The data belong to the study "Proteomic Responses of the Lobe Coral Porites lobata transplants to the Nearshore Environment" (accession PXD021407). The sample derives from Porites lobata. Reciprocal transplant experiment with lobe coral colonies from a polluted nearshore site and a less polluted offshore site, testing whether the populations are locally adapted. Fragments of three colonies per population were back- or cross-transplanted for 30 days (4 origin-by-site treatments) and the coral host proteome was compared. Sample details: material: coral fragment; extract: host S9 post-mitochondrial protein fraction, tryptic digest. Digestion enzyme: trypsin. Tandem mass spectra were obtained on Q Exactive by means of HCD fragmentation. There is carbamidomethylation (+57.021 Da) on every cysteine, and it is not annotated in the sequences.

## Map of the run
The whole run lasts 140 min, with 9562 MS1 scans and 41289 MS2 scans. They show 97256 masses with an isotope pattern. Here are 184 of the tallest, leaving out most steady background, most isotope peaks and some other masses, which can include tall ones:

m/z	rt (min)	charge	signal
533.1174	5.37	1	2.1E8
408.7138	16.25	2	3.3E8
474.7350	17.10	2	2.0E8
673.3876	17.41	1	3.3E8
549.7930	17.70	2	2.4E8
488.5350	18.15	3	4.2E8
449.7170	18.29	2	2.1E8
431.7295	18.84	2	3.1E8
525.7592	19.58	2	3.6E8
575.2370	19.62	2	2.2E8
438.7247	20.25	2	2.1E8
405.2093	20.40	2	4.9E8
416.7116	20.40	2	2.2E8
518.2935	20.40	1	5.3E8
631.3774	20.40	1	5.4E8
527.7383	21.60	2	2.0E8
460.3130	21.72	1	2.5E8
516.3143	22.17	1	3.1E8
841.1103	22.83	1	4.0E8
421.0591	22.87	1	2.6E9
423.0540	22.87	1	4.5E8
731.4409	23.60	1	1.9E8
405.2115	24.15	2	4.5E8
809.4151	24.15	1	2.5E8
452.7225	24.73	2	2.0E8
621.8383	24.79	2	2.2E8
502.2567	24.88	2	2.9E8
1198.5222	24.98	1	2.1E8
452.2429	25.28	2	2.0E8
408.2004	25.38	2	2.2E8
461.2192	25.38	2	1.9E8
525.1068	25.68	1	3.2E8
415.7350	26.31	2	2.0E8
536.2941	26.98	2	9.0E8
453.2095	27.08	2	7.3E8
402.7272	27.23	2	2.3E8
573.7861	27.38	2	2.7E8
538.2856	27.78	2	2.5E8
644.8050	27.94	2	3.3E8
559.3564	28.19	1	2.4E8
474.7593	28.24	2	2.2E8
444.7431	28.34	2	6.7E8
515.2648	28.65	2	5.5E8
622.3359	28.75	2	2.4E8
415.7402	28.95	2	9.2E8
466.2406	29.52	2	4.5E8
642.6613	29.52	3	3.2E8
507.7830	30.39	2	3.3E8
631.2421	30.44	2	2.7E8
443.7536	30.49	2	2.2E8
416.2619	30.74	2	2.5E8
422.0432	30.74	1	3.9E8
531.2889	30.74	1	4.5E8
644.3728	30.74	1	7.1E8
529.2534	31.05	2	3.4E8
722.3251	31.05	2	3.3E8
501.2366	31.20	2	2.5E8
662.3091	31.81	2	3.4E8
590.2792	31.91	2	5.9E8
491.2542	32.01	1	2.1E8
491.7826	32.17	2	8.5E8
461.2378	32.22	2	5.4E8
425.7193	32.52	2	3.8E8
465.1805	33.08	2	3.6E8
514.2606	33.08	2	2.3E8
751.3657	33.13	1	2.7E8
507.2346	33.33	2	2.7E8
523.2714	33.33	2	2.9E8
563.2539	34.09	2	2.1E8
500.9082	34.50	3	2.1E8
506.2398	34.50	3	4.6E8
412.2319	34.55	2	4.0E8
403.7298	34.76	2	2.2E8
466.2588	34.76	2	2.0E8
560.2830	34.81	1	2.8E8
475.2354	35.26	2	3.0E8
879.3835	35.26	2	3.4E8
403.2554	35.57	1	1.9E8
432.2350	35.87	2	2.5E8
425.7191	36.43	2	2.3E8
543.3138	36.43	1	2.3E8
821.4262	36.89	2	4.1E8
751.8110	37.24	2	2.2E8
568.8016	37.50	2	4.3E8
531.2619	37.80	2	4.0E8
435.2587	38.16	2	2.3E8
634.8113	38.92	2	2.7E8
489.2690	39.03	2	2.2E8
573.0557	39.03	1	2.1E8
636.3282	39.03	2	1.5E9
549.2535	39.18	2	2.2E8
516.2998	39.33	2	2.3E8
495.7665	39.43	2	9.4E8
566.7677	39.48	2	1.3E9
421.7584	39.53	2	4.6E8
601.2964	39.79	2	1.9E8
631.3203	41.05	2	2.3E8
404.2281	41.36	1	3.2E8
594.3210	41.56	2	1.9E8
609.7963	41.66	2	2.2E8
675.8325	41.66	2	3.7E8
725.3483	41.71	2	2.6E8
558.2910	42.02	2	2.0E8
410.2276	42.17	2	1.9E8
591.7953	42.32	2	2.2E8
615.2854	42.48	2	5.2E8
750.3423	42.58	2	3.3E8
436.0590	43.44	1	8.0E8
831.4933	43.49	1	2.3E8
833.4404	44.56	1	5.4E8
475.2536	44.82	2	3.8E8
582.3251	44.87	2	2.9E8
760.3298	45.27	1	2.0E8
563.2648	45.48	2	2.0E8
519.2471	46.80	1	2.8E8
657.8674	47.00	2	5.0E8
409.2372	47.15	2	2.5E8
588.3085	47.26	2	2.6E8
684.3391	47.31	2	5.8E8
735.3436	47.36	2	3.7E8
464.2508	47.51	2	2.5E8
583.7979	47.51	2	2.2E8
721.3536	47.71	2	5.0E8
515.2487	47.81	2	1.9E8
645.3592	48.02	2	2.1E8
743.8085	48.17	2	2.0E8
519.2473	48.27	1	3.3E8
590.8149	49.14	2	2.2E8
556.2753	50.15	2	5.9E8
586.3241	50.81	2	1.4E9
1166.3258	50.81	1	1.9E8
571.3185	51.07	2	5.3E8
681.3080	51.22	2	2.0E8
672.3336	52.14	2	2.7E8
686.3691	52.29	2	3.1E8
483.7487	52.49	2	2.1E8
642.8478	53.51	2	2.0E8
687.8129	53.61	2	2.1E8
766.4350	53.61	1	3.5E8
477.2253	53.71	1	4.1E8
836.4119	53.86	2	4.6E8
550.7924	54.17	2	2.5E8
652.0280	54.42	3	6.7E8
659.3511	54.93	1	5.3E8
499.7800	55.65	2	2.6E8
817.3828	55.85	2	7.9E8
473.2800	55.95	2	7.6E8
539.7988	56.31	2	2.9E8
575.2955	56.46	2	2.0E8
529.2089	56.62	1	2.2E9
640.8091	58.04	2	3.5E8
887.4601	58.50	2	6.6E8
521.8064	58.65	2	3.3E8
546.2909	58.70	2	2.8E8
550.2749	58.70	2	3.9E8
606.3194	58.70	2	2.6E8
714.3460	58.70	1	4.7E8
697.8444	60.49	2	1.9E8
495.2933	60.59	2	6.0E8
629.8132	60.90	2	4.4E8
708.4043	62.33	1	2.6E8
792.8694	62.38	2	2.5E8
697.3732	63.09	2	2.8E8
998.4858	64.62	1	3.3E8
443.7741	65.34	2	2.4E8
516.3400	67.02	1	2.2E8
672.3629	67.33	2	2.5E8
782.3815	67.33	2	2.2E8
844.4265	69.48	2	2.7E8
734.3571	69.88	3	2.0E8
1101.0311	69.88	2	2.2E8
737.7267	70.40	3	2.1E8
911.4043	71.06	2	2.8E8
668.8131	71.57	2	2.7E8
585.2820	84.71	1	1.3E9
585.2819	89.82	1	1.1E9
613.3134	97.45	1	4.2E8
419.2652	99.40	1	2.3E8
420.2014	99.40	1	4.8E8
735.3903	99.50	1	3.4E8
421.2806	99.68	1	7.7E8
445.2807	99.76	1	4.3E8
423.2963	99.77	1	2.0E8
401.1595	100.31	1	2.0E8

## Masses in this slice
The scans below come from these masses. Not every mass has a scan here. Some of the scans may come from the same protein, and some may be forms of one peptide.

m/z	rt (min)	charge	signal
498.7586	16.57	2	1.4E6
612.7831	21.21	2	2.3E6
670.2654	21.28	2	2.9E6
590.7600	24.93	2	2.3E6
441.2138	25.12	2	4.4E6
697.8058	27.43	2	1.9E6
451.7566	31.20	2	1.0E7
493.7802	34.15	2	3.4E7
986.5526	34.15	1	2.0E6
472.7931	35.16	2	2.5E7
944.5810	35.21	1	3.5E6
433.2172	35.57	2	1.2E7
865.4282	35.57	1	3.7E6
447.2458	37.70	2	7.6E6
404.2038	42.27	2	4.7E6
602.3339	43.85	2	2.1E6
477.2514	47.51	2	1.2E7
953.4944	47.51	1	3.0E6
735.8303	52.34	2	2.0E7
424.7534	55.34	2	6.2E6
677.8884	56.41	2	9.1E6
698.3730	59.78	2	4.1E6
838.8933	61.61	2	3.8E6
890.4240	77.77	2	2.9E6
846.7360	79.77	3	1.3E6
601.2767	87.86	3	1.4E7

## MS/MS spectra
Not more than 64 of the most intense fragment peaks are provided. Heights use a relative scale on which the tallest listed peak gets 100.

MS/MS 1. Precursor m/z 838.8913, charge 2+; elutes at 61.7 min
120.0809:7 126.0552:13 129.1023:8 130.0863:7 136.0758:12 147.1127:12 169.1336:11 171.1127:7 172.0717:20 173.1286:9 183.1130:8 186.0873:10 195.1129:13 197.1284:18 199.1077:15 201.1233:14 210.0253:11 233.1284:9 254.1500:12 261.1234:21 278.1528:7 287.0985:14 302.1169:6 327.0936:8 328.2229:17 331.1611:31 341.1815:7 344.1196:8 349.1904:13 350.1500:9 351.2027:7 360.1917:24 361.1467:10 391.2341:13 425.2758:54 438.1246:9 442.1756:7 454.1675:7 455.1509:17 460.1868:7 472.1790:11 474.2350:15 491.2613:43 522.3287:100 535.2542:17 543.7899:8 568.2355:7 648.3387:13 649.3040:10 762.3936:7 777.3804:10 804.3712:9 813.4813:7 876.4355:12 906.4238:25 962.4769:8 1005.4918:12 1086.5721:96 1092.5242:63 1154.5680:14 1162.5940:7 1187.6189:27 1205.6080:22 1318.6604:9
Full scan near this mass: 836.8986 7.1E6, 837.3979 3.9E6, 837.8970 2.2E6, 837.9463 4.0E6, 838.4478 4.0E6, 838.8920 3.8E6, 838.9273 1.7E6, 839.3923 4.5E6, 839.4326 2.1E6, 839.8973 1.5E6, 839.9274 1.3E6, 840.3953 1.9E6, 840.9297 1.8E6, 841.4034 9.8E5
Likeliest peptide: NGDGQISVEELGEAMK (prob. 99%)
Marked peaks:
129.1023,y1-H2O
130.0863,y1-NH3
147.1127,y1
172.0717,b2
261.1234,y2-NH3
278.1528,y2
287.0985,b3
327.0936,b4-NH3
344.1196,b4
349.1904,y3
454.1675,b5-H2O
455.1509,b5-NH3
472.1790,b5
535.2542,y5
568.2355,b6-NH3
648.3387,y6
777.3804,y7
906.4238,y8
1005.4918,y9
1092.5242,y10
1205.6080,y11

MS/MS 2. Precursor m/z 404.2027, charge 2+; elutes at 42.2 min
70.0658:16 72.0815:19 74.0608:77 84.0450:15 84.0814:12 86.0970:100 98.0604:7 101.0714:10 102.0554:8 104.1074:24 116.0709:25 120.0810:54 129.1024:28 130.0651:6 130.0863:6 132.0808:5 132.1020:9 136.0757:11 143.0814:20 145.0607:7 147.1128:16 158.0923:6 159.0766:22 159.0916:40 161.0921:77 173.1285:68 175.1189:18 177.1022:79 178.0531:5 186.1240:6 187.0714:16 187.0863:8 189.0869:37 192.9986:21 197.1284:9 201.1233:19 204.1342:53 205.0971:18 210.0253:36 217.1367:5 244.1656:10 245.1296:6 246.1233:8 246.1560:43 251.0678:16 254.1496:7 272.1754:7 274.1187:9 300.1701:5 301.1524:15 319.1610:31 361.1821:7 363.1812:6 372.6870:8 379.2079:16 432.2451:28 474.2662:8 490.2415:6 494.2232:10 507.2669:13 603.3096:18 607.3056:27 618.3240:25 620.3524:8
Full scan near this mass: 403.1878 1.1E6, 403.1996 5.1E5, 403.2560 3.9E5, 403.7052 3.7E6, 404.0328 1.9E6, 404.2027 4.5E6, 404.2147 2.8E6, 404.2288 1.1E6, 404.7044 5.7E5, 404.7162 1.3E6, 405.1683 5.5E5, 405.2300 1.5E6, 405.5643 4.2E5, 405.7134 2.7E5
Likeliest peptide: GFELDAR (prob. 85%)
Marked peaks:
84.0450,Imm-E-H2O
86.0970,Imm-L/I
102.0554,Imm-E
120.0810,Imm-F
158.0923,y1-NH3
175.1189,y1
177.1022,a2
187.0863,b2-H2O
205.0971,b2
246.1560,y2
361.1821,y3
474.2662,y4
603.3096,y5

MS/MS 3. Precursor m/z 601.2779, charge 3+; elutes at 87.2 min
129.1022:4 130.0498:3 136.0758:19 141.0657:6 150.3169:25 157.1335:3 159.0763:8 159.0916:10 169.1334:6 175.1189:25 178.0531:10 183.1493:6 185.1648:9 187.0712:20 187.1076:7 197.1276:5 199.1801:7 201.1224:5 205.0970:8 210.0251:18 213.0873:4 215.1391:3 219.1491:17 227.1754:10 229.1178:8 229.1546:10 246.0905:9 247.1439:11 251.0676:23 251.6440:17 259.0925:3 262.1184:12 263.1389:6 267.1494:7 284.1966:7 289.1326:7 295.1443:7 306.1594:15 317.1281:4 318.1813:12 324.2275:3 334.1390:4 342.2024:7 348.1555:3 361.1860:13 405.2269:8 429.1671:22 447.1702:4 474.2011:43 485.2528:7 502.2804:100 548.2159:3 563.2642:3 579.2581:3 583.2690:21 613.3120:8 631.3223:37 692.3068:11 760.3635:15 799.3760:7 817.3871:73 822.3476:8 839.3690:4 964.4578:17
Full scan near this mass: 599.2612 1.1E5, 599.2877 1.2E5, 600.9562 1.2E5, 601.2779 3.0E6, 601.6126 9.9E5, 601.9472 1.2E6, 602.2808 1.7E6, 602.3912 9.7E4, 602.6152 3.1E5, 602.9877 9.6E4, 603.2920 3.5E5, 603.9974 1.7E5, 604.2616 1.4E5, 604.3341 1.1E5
Likeliest peptide: unknown

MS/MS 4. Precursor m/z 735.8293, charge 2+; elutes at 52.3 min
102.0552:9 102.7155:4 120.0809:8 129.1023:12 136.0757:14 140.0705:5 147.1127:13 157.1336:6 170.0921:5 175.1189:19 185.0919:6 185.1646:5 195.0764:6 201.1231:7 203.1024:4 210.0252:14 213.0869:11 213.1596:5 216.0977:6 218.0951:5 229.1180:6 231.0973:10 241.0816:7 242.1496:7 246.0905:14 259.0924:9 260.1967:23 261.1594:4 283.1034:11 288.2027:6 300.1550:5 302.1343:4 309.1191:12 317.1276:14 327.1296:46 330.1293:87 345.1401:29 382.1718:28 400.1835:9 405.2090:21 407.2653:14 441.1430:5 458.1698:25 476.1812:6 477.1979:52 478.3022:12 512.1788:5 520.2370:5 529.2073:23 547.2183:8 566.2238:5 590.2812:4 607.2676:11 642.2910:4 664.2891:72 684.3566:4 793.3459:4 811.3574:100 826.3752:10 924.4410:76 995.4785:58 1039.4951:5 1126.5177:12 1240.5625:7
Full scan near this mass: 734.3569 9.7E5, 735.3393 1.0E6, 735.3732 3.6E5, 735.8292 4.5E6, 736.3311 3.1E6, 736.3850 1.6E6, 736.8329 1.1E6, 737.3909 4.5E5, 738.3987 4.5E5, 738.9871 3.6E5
Likeliest peptide: ETNMALFGSDTER (prob. 99%)
Marked peaks:
102.0552,a1
120.0809,Imm-F
175.1189,y1
203.1024,a2
213.0869,b2-H2O
216.0977,internal TN
218.0951,internal NM-CO
231.0973,b2
246.0905,internal NM
261.1594,internal LF
317.1276,internal NMA
327.1296,b3-H2O
345.1401,b3
405.2090,y3
458.1698,b4-H2O
476.1812,b4
520.2370,y4
529.2073,b5-H2O
547.2183,b5
607.2676,y5
642.2910,b6-H2O
664.2891,y6
793.3459,y7-H2O
811.3574,y7
924.4410,y8
995.4785,y9
1126.5177,y10
1240.5625,y11

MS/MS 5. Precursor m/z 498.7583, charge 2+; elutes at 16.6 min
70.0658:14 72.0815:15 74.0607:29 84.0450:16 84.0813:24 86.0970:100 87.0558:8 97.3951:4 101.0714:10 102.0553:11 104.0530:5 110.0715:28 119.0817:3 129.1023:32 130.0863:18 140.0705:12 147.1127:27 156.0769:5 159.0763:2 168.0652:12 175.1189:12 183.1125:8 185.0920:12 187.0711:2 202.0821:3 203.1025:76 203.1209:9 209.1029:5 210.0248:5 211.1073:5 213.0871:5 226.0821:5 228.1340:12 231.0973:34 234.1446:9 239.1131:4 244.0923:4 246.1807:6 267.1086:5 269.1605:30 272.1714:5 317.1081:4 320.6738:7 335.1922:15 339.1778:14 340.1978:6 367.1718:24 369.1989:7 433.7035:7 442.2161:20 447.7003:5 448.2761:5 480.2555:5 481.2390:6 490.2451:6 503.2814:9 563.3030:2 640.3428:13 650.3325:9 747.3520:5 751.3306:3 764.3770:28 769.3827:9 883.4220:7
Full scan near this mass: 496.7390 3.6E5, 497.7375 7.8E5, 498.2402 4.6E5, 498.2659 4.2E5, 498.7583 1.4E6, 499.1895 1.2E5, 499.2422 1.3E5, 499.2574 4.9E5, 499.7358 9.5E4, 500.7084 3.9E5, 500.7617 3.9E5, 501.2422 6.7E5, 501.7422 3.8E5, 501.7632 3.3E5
Likeliest peptide: INEHEQVK (prob. 99%)
Marked peaks:
72.0815,Imm-V
84.0450,Imm-E-H2O
84.0813,Imm-K-NH3
86.0970,Imm-L/I
87.0558,Imm-N
101.0714,Imm-Q
102.0553,Imm-E
110.0715,Imm-H
129.1023,y1-H2O
130.0863,y1-NH3
147.1127,y1
211.1073,b2-NH3
228.1340,b2
246.1807,y2
320.6738,y5++
433.7035,y7-NH3++
442.2161,y7++
490.2451,parent-NH3++
503.2814,y4
640.3428,y5
751.3306,b6
769.3827,y6
883.4220,y7

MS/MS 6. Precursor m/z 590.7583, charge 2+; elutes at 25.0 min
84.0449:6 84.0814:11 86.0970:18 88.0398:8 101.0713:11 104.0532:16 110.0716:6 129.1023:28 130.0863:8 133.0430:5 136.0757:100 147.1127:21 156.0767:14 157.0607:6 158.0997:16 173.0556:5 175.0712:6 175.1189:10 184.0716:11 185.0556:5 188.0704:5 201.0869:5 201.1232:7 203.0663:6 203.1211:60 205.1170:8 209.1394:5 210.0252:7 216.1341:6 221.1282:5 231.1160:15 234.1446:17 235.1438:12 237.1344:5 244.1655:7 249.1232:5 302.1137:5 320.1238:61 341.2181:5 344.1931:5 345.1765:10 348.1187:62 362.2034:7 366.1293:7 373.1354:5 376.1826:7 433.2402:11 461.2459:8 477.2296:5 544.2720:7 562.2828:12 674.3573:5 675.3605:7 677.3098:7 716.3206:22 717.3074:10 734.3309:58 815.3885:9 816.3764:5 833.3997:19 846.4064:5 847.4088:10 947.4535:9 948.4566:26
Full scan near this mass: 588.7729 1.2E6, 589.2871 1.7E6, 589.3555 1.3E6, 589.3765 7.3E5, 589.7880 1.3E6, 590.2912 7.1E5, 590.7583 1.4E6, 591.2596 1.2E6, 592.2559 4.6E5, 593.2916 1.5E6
Likeliest peptide: none found

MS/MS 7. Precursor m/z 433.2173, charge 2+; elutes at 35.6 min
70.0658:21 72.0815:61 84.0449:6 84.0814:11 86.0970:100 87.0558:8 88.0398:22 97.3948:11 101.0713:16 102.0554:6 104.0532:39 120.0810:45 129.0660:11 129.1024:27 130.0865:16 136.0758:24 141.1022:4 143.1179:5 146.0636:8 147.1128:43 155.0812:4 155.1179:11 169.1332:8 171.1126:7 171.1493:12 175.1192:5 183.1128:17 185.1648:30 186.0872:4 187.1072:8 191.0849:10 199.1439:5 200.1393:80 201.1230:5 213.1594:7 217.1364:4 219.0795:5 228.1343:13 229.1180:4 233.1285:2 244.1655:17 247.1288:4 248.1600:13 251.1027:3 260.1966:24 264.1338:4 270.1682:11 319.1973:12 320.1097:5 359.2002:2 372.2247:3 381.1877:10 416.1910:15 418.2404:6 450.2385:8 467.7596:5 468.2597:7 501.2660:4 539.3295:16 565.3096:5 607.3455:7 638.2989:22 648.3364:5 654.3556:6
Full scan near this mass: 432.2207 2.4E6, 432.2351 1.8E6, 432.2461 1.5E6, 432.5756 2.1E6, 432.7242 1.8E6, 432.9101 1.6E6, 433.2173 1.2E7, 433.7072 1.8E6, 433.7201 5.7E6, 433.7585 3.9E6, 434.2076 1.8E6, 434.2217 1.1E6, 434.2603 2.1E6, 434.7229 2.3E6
Likeliest peptide: NLGMMATK (prob. 99%)
Marked peaks:
84.0814,Imm-K-NH3
86.0970,Imm-L/I
87.0558,a1
104.0532,Imm-M
129.1024,y1-H2O
130.0865,y1-NH3
147.1128,y1
200.1393,a2
228.1343,b2
248.1600,y2
319.1973,y3
320.1097,internal GMM
416.1910,b4
450.2385,y4
638.2989,y6

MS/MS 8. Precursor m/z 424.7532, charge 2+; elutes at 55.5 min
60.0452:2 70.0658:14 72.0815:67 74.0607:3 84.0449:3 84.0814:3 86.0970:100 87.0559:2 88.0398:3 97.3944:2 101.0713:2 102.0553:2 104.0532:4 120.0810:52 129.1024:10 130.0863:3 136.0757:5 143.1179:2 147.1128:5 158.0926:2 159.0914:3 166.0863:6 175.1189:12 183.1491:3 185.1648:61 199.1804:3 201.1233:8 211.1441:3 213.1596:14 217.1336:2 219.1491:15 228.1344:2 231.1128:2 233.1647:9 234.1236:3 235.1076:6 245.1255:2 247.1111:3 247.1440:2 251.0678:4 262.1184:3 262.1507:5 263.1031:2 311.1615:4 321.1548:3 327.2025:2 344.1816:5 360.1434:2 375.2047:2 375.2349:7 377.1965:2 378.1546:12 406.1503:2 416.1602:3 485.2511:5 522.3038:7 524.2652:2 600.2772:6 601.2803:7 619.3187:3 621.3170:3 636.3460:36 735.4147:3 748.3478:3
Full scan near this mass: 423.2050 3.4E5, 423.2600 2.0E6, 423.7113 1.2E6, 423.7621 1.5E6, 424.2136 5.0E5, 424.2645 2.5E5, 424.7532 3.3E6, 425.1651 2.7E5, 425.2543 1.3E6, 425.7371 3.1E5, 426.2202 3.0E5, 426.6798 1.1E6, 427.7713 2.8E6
Likeliest peptide: LVNFLSR (prob. 98%)
Marked peaks:
60.0452,Imm-S
72.0815,Imm-V
86.0970,Imm-L/I
87.0559,Imm-N
120.0810,Imm-F
158.0926,y1-NH3
175.1189,y1
185.1648,a2
201.1233,internal LS
213.1596,b2
234.1236,internal NF-CO
245.1255,y2-NH3
262.1184,internal NF
262.1507,y2
327.2025,b3
375.2047,internal NFL
375.2349,y3
522.3038,y4
619.3187,y5-NH3
636.3460,y5
735.4147,y6

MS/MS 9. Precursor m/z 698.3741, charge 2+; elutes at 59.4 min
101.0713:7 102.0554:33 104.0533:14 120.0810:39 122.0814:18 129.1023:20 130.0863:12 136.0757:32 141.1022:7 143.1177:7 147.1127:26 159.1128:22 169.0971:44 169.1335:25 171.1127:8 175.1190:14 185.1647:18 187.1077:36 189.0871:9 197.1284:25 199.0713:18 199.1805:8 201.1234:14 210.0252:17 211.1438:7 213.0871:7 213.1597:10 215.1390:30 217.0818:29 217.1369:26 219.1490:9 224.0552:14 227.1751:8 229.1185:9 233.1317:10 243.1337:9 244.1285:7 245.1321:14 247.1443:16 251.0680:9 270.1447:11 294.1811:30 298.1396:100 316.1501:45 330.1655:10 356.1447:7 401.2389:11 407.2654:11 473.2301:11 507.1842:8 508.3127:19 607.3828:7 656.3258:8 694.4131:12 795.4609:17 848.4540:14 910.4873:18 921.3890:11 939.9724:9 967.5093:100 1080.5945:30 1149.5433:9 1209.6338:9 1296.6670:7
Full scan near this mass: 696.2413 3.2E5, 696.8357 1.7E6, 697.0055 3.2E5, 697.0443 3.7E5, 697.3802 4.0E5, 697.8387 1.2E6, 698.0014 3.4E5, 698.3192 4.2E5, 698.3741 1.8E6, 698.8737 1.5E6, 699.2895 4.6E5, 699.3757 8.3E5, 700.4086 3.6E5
Likeliest peptide: VSEIGDTSVTIFK (prob. 99%)
Marked peaks:
102.0554,Imm-E
120.0810,Imm-F
129.1023,y1-H2O
130.0863,y1-NH3
143.1177,internal IG-CO
147.1127,y1
159.1128,a2
169.0971,b2-H2O
171.1127,internal IG
187.1077,b2
189.0871,internal TS
197.1284,internal TI-H2O
199.0713,internal SE-H2O
201.1234,internal VT
215.1390,internal TI
217.0818,internal SE
243.1337,internal EI
294.1811,y2
298.1396,b3-H2O
316.1501,b3
330.1655,internal SEI
401.2389,internal SVTI
407.2654,y3
508.3127,y4
607.3828,y5
694.4131,y6
795.4609,y7
910.4873,y8
967.5093,y9
1080.5945,y10
1209.6338,y11
1296.6670,y12

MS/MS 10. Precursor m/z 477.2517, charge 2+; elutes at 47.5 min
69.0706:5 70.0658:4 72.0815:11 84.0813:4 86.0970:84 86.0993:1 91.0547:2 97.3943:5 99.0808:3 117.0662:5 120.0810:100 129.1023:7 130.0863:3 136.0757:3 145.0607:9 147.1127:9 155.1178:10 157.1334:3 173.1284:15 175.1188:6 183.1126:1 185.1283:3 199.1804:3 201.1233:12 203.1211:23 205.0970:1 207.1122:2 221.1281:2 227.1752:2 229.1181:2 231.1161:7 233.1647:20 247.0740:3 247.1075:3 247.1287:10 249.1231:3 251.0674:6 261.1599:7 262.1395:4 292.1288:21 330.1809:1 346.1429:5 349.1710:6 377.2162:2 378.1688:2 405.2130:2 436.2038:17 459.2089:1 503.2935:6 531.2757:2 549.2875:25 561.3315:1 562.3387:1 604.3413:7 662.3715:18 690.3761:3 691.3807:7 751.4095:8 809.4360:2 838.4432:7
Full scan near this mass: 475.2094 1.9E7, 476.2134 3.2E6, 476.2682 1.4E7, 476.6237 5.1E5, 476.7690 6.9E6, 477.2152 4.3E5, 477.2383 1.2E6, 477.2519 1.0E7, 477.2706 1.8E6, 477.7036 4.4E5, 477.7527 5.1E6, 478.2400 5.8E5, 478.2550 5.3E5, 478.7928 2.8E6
Likeliest peptide: SGFLLSSDK (prob. 99%)
Marked peaks:
84.0813,Imm-K-NH3
86.0970,Imm-L/I
117.0662,a2
120.0810,Imm-F
129.1023,y1-H2O
130.0863,y1-NH3
145.0607,b2
147.1127,y1
173.1284,internal LS-CO
183.1126,internal LS-H2O
199.1804,internal LL-CO
201.1233,internal LS
205.0970,internal GF
227.1752,internal LL
233.1647,internal FL-CO
261.1599,internal FL
262.1395,y2
292.1288,b3
349.1710,y3
377.2162,a4
405.2130,b4
436.2038,y4
531.2757,y5-H2O
549.2875,y5
662.3715,y6
809.4360,y7

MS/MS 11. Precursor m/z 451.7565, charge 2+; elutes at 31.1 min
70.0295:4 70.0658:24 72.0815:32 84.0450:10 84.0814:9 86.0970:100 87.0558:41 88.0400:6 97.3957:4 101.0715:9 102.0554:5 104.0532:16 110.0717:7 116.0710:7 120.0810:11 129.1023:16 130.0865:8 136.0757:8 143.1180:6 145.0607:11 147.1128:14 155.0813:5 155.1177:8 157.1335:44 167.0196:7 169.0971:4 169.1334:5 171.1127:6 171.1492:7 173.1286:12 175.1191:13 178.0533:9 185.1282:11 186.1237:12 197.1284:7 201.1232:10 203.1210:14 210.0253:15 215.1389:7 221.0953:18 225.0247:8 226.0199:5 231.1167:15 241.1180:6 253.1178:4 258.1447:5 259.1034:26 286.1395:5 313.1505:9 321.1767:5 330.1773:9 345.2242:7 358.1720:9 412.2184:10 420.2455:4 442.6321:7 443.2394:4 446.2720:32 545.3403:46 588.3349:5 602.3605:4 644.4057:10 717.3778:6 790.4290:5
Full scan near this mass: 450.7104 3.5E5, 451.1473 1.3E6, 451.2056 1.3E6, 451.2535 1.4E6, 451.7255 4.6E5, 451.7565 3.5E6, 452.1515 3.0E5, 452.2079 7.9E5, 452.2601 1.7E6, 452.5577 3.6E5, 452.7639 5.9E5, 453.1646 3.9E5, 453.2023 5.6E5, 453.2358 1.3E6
Likeliest peptide: SGNVVTGIR (prob. 99%)
Marked peaks:
72.0815,Imm-V
86.0970,Imm-L/I
87.0558,Imm-N
145.0607,b2
175.1191,y1
258.1447,internal VTG
259.1034,b3
330.1773,a4
345.2242,y3
358.1720,b4
443.2394,parent-NH3++
446.2720,y4
545.3403,y5
644.4057,y6

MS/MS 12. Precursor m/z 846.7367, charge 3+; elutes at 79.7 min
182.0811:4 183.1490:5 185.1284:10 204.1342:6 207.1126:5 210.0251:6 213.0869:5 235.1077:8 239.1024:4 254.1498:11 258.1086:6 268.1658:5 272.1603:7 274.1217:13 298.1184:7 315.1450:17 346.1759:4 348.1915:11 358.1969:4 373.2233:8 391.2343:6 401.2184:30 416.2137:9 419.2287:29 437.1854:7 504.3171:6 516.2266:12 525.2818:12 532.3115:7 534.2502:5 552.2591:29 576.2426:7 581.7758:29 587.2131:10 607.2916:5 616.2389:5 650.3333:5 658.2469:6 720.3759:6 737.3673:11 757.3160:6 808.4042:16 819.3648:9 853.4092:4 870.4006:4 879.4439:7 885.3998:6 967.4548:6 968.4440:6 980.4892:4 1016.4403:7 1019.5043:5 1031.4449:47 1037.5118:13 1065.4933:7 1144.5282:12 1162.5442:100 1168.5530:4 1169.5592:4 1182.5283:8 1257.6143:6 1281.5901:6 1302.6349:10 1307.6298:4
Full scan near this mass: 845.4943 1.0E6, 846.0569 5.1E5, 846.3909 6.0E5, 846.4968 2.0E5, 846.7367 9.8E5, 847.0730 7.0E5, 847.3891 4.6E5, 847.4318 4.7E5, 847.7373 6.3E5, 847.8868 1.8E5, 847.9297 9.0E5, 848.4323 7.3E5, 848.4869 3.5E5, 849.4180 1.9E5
Likeliest peptide: WQPIPDCVDAVLLPDSGVCPDGK (prob. 99%)
Marked peaks:
204.1342,y2
298.1184,b2-NH3
315.1450,b2
416.2137,y4
516.2266,y10++
525.2818,b4
576.2426,y5
587.2131,internal PDCVD
616.2389,internal PDSGVC
658.2469,internal PDCVDA
737.3673,b6
819.3648,y8
1031.4449,y10
1144.5282,y11
1182.5283,b10
1257.6143,y12
1281.5901,b11

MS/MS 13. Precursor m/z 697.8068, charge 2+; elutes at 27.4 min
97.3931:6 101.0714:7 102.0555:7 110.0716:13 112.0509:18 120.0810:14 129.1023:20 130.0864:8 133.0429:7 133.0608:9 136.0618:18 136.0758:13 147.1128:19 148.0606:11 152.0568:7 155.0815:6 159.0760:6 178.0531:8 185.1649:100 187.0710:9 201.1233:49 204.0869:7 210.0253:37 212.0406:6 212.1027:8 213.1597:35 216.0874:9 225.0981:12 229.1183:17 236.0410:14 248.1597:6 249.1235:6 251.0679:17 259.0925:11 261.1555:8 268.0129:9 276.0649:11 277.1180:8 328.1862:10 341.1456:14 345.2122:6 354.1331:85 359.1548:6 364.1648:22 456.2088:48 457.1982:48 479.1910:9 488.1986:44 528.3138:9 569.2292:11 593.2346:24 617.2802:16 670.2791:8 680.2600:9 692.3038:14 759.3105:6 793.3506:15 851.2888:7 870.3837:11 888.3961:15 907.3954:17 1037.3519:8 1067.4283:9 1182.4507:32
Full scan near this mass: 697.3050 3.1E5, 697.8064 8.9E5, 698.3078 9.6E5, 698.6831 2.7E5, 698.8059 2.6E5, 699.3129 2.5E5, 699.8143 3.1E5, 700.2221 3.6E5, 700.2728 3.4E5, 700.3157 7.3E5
Likeliest peptide: LVDCNTVNDGCK (prob. 99%)
Marked peaks:
129.1023,y1-H2O
130.0864,y1-NH3
133.0429,Imm-C(cam)
147.1128,y1
185.1649,a2
213.1597,b2
328.1862,b3
364.1648,y3
479.1910,y4
593.2346,y5
692.3038,y6
793.3506,y7
907.3954,y8
1067.4283,y9
1182.4507,y10

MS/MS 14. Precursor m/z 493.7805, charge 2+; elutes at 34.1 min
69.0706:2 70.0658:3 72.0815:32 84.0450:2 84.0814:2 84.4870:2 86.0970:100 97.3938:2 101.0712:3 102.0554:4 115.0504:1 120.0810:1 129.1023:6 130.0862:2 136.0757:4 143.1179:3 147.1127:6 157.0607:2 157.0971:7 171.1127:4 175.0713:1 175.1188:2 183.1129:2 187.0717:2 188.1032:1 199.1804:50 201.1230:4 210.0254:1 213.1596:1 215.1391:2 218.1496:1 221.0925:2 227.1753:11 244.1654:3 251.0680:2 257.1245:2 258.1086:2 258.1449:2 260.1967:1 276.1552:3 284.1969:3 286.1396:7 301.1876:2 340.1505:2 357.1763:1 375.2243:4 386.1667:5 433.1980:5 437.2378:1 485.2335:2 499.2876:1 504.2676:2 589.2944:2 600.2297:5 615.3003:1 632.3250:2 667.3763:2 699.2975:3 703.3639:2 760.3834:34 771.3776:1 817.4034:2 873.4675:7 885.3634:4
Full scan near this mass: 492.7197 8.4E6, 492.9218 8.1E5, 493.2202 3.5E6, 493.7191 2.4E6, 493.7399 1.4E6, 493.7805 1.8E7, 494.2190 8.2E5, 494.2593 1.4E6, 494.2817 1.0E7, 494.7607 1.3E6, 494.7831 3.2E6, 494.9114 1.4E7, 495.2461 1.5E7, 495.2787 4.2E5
Likeliest peptide: ILGAQEVEK (prob. 99%)
Marked peaks:
72.0815,Imm-V
84.0450,Imm-E-H2O
84.0814,Imm-K-NH3
86.0970,Imm-L/I
101.0712,Imm-Q
102.0554,Imm-E
129.1023,y1-H2O
130.0862,y1-NH3
143.1179,internal LG-CO
147.1127,y1
171.1127,internal LG
199.1804,a2
227.1753,b2
257.1245,internal GAQ
258.1086,internal QE
258.1449,y2-H2O
276.1552,y2
284.1969,b3
357.1763,internal QEV
375.2243,y3
386.1667,internal GAQE
437.2378,y8++
504.2676,y4
615.3003,y5-NH3
632.3250,y5
703.3639,y6
760.3834,y7
873.4675,y8

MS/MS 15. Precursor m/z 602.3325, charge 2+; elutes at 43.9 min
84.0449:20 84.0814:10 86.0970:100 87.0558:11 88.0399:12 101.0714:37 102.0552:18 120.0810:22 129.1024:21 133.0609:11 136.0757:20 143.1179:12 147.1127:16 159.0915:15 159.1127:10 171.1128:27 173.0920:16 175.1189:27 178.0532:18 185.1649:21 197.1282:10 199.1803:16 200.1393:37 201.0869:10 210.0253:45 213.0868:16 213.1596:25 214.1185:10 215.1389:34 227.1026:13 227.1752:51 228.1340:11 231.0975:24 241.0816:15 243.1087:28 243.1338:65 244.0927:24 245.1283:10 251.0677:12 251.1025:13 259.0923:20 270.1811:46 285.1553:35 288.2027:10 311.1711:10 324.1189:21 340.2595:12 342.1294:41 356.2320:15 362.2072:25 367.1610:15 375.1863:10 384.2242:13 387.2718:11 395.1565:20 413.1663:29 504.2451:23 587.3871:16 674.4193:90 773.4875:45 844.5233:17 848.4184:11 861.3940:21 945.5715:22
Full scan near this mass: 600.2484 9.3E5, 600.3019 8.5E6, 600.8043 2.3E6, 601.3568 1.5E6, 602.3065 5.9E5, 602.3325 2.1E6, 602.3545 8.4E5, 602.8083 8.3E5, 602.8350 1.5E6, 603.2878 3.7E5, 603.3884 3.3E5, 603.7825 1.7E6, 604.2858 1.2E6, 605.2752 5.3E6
Likeliest peptide: EETAVSTVVIR (prob. 99%)
Marked peaks:
84.0449,Imm-E-H2O
86.0970,Imm-L/I
102.0552,a1
175.1189,y1
231.0975,a2
241.0816,b2-H2O
259.0923,b2
288.2027,y2
342.1294,b3-H2O
387.2718,y3
413.1663,b4-H2O
587.3871,y5
674.4193,y6
773.4875,y7
844.5233,y8
945.5715,y9

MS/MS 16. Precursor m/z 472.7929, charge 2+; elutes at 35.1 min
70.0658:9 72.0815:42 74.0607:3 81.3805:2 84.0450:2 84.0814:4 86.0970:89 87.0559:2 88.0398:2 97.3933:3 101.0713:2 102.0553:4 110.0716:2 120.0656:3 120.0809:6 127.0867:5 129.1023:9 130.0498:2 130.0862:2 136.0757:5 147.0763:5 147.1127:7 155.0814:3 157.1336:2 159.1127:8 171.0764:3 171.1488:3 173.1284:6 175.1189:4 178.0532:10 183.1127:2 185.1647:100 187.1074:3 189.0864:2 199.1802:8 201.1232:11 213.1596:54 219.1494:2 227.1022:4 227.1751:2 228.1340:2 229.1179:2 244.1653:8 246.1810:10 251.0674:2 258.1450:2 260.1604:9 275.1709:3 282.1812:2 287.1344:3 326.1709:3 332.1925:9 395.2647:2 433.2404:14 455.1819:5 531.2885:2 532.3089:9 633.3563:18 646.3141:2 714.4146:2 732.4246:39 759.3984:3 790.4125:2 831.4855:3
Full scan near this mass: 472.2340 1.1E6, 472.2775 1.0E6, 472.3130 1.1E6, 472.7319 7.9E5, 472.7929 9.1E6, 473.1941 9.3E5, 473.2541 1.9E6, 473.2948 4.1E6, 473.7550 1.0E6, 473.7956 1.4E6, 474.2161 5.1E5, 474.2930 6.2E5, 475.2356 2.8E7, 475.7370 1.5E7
Likeliest peptide: LVISVTGGAK (prob. 98%)
Marked peaks:
72.0815,Imm-V
74.0607,Imm-T
84.0814,Imm-K-NH3
86.0970,Imm-L/I
129.1023,y1-H2O
130.0862,y1-NH3
147.1127,y1
159.1127,internal SV-CO
185.1647,a2
187.1074,internal SV
201.1232,y2-NH3
213.1596,b2
258.1450,y3-NH3
275.1709,y3
287.1344,internal TGGA
332.1925,y4
395.2647,b4-H2O
433.2404,y5
532.3089,y6
714.4146,y8-H2O
732.4246,y8
831.4855,y9

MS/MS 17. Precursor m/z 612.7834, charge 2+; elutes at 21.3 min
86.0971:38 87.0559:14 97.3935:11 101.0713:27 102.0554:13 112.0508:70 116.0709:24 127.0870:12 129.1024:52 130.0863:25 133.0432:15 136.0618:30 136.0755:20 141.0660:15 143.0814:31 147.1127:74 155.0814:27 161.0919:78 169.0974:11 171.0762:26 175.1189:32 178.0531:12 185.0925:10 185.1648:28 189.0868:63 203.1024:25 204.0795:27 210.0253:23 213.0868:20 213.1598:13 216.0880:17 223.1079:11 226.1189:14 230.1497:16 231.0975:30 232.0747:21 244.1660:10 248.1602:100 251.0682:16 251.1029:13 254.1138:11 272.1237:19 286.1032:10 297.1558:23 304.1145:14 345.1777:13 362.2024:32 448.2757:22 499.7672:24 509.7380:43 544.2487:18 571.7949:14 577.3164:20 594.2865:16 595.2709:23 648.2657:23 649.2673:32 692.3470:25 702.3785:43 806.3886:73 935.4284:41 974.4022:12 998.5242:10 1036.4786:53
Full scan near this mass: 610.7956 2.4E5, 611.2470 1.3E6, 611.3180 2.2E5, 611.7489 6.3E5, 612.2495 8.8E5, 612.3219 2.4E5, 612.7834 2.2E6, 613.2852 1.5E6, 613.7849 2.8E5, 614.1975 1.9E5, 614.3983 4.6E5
Likeliest peptide: TSTENDESLTK (prob. 99%)
Marked peaks:
86.0971,Imm-L/I
87.0559,Imm-N
102.0554,Imm-E
129.1024,y1-H2O
130.0863,y1-NH3
147.1127,y1
161.0919,a2
171.0762,b2-H2O
189.0868,b2
203.1024,internal TE-CO
213.0868,internal TE-H2O
230.1497,y2-H2O
231.0975,internal TE
248.1602,y2
272.1237,b3-H2O
448.2757,y4
509.7380,y9-H2O++
577.3164,y5
692.3470,y6
806.3886,y7
935.4284,y8
1036.4786,y9

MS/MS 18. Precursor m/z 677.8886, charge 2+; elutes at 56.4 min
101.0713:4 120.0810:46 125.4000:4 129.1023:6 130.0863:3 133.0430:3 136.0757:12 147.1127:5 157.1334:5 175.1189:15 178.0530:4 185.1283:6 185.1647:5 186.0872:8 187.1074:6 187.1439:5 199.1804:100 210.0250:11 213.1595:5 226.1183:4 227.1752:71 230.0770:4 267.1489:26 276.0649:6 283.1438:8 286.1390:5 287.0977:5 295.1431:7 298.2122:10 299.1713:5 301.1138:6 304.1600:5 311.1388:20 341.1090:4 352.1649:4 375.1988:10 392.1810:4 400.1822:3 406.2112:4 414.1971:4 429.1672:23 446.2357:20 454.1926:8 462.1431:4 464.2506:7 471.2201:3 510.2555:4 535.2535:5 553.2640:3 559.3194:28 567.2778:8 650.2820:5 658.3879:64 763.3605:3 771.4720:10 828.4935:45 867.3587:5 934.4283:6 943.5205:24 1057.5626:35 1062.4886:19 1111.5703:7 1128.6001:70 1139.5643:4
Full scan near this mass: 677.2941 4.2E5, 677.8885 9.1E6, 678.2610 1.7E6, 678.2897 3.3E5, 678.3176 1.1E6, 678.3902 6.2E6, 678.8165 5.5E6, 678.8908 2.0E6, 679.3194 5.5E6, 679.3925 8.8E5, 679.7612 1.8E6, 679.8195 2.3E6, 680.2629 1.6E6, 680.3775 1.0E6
Likeliest peptide: ILANDGIVLAAER (prob. 99%)
Marked peaks:
157.1334,internal LA-CO
175.1189,y1
185.1283,internal LA
185.1647,internal IV-CO
186.0872,internal AN
199.1804,a2
213.1595,internal IV
227.1752,b2
230.0770,internal ND
286.1390,internal DGI
287.0977,internal NDG
298.2122,b3
299.1713,internal LAN
301.1138,internal AND
304.1600,y2
375.1988,y3
400.1822,internal NDGI
414.1971,internal LAND
446.2357,y4
510.2555,b5-NH3
559.3194,y5
567.2778,b6-NH3
658.3879,y6
771.4720,y7
828.4935,y8
943.5205,y9
1057.5626,y10
1111.5703,y11-NH3
1128.6001,y11

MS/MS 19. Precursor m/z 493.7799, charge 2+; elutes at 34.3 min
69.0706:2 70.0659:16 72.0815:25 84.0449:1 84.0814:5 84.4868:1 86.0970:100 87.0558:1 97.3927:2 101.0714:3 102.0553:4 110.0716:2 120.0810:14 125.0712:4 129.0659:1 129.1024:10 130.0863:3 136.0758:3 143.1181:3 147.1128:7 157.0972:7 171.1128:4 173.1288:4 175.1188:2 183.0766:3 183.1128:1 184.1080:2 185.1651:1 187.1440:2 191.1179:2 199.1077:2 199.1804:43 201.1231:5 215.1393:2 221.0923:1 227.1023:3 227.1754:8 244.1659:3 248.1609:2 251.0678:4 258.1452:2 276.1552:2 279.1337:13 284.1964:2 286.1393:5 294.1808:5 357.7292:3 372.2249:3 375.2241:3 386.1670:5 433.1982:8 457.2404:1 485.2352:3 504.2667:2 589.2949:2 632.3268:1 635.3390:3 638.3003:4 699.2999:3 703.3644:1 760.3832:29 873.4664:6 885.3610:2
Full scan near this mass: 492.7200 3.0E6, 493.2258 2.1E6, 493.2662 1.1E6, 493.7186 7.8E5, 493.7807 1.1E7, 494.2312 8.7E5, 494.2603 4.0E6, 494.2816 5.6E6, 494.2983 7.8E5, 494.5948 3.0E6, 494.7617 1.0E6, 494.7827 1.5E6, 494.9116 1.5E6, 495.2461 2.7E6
The same precursor as scan 14 and at about the same time. The peaks in common include scan 14's y1, y2, y3, y4, y5, y6, y7 and y8.
Likeliest peptide: ILGAQEVEK (prob. 99%)
Marked peaks:
72.0815,Imm-V
84.0449,Imm-E-H2O
84.0814,Imm-K-NH3
86.0970,Imm-L/I
101.0714,Imm-Q
102.0553,Imm-E
129.0659,internal GA
129.1024,y1-H2O
130.0863,y1-NH3
143.1181,internal LG-CO
147.1128,y1
171.1128,internal LG
199.1804,a2
227.1754,b2
258.1452,y2-H2O
276.1552,y2
284.1964,b3
375.2241,y3
386.1670,internal GAQE
504.2667,y4
632.3268,y5
703.3644,y6
760.3832,y7
873.4664,y8

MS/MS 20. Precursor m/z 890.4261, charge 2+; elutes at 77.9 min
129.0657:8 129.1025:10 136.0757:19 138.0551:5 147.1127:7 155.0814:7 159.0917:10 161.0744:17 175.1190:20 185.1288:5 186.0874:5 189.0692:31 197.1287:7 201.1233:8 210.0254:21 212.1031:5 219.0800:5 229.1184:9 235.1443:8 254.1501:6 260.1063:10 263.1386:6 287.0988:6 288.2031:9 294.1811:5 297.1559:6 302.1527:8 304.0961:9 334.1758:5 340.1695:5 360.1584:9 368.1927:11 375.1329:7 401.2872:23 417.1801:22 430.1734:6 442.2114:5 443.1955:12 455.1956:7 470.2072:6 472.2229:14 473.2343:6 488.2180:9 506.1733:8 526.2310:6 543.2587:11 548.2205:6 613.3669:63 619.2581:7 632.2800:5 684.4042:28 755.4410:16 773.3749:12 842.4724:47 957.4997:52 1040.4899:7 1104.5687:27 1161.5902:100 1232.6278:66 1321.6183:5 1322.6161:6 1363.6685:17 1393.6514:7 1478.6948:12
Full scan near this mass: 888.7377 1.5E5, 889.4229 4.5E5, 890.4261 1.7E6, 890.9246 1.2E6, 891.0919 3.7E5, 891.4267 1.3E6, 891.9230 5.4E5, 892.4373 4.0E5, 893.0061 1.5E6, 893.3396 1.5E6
Likeliest peptide: GMLDMAGFDSAAPDIIR (prob. 99%)
Marked peaks:
129.0657,internal AG
161.0744,a2
175.1190,y1
189.0692,b2
201.1233,internal LD-CO
229.1184,internal LD
260.1063,internal MAG
288.2031,y2
302.1527,b3
360.1584,internal MLD
375.1329,internal DMAG
401.2872,y3
417.1801,b4
548.2205,b5
613.3669,y5
619.2581,b6
684.4042,y6
755.4410,y7
842.4724,y8
957.4997,y9
1104.5687,y10
1161.5902,y11
1232.6278,y12
1363.6685,y13
1478.6948,y14

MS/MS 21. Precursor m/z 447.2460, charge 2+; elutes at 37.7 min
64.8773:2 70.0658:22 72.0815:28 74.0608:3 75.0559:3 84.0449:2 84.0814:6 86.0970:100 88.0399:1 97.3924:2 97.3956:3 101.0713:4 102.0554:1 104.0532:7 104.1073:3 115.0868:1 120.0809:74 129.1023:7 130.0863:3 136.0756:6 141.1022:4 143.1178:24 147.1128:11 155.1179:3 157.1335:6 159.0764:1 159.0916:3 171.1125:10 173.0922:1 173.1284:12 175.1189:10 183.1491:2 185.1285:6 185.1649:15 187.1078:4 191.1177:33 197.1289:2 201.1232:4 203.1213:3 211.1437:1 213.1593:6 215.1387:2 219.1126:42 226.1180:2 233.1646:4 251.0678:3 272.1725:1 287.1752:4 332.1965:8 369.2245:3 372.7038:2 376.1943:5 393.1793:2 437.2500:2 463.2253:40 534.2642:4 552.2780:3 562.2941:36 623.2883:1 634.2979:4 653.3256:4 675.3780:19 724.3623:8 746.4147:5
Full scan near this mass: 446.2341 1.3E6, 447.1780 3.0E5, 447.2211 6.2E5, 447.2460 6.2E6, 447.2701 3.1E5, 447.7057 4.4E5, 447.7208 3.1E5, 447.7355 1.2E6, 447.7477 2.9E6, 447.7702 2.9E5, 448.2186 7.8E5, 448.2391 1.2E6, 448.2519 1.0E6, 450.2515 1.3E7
Likeliest peptide: FAIVSSNR (prob. 99%)
Marked peaks:
72.0815,Imm-V
86.0970,Imm-L/I
120.0809,Imm-F
157.1335,internal AI-CO
175.1189,y1
185.1285,internal AI
185.1649,internal IV-CO
187.1078,internal VS
191.1177,a2
213.1593,internal IV
219.1126,b2
332.1965,b3
376.1943,y3
463.2253,y4
562.2941,y5
675.3780,y6
746.4147,y7

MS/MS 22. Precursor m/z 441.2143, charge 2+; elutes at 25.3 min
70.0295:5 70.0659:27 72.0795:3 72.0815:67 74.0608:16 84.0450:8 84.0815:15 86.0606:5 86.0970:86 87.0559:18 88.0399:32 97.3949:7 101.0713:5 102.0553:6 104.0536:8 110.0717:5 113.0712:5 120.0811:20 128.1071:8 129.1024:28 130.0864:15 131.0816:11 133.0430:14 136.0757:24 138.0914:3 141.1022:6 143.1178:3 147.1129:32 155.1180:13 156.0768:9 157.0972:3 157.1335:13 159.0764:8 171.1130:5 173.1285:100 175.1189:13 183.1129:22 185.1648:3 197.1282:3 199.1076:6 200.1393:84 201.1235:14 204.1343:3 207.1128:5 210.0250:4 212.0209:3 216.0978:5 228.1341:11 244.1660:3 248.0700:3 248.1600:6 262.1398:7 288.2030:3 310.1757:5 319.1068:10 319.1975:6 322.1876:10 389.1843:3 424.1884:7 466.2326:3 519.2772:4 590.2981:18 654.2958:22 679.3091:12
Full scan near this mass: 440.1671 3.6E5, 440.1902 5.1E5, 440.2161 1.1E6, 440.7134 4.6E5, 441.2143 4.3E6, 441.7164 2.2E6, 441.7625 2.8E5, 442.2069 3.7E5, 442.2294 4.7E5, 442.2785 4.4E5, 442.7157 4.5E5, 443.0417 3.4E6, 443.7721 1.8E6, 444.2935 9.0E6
Compared with scan 7, this peptide measures about 15.99 Da heavier. Shared peaks include scan 7's b2, y1, y2 and y3. Moved by the same mass: that scan's y4 to 466.2326, y6 to 654.2958.
Likeliest peptide: NLGMM(+15.99)ATK (prob. 90%); NLGM(+15.99)MATK (prob. 5%)
Positional isomers that this scan does not fully resolve.
Marked peaks (best match):
74.0608,Imm-T
84.0815,Imm-K-NH3
86.0970,Imm-L/I
87.0559,a1
104.0536,Imm-M
129.1024,y1-H2O
130.0864,y1-NH3
147.1129,y1
200.1393,a2
228.1341,b2
248.1600,y2
319.1975,y3
466.2326,y4
590.2981,y6-CH4SO
654.2958,y6

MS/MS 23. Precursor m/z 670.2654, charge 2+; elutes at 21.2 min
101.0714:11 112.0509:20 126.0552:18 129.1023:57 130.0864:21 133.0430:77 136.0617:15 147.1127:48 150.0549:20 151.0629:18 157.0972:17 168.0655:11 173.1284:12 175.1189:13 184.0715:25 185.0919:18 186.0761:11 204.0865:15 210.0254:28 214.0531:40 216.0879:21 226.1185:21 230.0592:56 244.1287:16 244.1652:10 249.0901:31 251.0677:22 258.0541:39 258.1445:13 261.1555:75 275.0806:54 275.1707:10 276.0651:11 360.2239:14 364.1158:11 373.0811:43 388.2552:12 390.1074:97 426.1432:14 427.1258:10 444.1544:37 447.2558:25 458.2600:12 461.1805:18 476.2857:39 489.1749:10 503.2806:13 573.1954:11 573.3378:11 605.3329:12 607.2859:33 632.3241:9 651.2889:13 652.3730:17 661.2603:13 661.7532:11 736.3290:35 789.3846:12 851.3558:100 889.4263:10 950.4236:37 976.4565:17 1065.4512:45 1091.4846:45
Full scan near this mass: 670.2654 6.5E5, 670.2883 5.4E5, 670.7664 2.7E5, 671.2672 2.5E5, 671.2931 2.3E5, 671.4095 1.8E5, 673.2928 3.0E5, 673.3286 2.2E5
Likeliest peptide: CNDVDECSVNK (prob. 99%)
Marked peaks:
129.1023,y1-H2O
130.0864,y1-NH3
133.0430,a1
147.1127,y1
244.1287,y2-NH3
258.0541,b2-NH3
261.1555,y2
275.0806,b2
360.2239,y3
373.0811,b3-NH3
390.1074,b3
447.2558,y4
461.1805,a4
489.1749,b4
607.2859,y5
661.2603,parent-H2O++
661.7532,parent-NH3++
736.3290,y6
851.3558,y7
950.4236,y8
1065.4512,y9

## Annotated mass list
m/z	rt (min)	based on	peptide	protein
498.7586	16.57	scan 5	INEHEQVK	Proteasome subunit beta (A0ABN8NHB4)
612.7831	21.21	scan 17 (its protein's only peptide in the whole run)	TSTENDESLTK	Uncharacterized protein (A0ABN8PNH0) (rests on one peptide)
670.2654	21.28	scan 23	CNDVDECSVNK	Uncharacterized protein (A0ABN8NND7)
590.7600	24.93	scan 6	unlabelled	-
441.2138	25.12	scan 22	NLGMM(+15.99)ATK (site uncertain)	EF-hand domain-containing protein (A0ABN8NVG9)
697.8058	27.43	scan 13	LVDCNTVNDGCK	Peptidase C1A papain C-terminal domain-containing protein (A0ABN8QYH8)
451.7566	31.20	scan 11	SGNVVTGIR	Uncharacterized protein (A0ABN8NND7)
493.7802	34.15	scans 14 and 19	ILGAQEVEK	Proteasome subunit beta (A0ABN8NHB4)
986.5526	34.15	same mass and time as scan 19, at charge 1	ILGAQEVEK	Proteasome subunit beta (A0ABN8NHB4)
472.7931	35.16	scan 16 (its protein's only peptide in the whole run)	LVISVTGGAK	Nudix hydrolase domain-containing protein (A0ABN8PBA7) (rests on one peptide)
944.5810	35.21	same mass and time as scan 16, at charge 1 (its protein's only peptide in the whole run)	LVISVTGGAK	Nudix hydrolase domain-containing protein (A0ABN8PBA7) (rests on one peptide)
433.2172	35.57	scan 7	NLGMMATK	EF-hand domain-containing protein (A0ABN8NVG9)
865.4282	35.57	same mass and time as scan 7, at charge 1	NLGMMATK	EF-hand domain-containing protein (A0ABN8NVG9)
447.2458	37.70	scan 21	FAIVSSNR	Peptidase C1A papain C-terminal domain-containing protein (A0ABN8QYH8)
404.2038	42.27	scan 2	GFELDAR	Uncharacterized protein (A0ABN8NND7)
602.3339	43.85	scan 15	EETAVSTVVIR	T-complex protein 1 subunit theta (A0ABN8RHR4)
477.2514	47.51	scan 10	SGFLLSSDK	Uncharacterized protein (A0ABN8NND7)
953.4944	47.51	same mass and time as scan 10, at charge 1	SGFLLSSDK	Uncharacterized protein (A0ABN8NND7)
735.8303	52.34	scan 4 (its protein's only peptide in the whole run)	ETNMALFGSDTER	Uncharacterized protein (A0ABN8RCD3) (rests on one peptide)
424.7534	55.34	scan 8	LVNFLSR	EF-hand domain-containing protein (A0ABN8NVG9)
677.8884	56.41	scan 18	ILANDGIVLAAER	Proteasome subunit beta (A0ABN8NHB4)
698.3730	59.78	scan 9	VSEIGDTSVTIFK	T-complex protein 1 subunit theta (A0ABN8RHR4)
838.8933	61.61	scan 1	NGDGQISVEELGEAMK	EF-hand domain-containing protein (A0ABN8QBM7)
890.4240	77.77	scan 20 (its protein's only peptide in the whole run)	GMLDMAGFDSAAPDIIR	TROVE domain-containing protein (A0ABN8R2A9) (rests on one peptide)
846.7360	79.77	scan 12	WQPIPDCVDAVLLPDSGVCPDGK	Uncharacterized protein (A0ABN8NND7)
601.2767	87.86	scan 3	unlabelled	-

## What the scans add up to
- Scans 2, 10, 11, 12 and 23: 5 peptides of Uncharacterized protein (PLOB_00021572, A0ABN8NND7). These scans cover residues 176-184, 269-279, 341-347, 780-802 and 988-996 of its 1049 residues.
- Scans 5, 14, 18 and 19: 3 peptides of Proteasome subunit beta (PLOB_00018657, A0ABN8NHB4). These scans cover residues 13-25, 203-211 and 213-220 of its 231 residues.
- Scans 7, 8 and 22: 2 peptides of EF-hand domain-containing protein (PLOB_00029384, A0ABN8NVG9). These scans cover residues 39-46 and 129-135 of its 504 residues.
- Scans 9 and 15: 2 peptides of T-complex protein 1 subunit theta (PLOB_00020140, A0ABN8RHR4). These scans cover residues 351-363 and 367-377 of its 531 residues.
- Scans 13 and 21: 2 peptides of Peptidase C1A papain C-terminal domain-containing protein (PLOB_00012092, A0ABN8QYH8). These scans cover residues 94-101 and 111-122 of its 283 residues.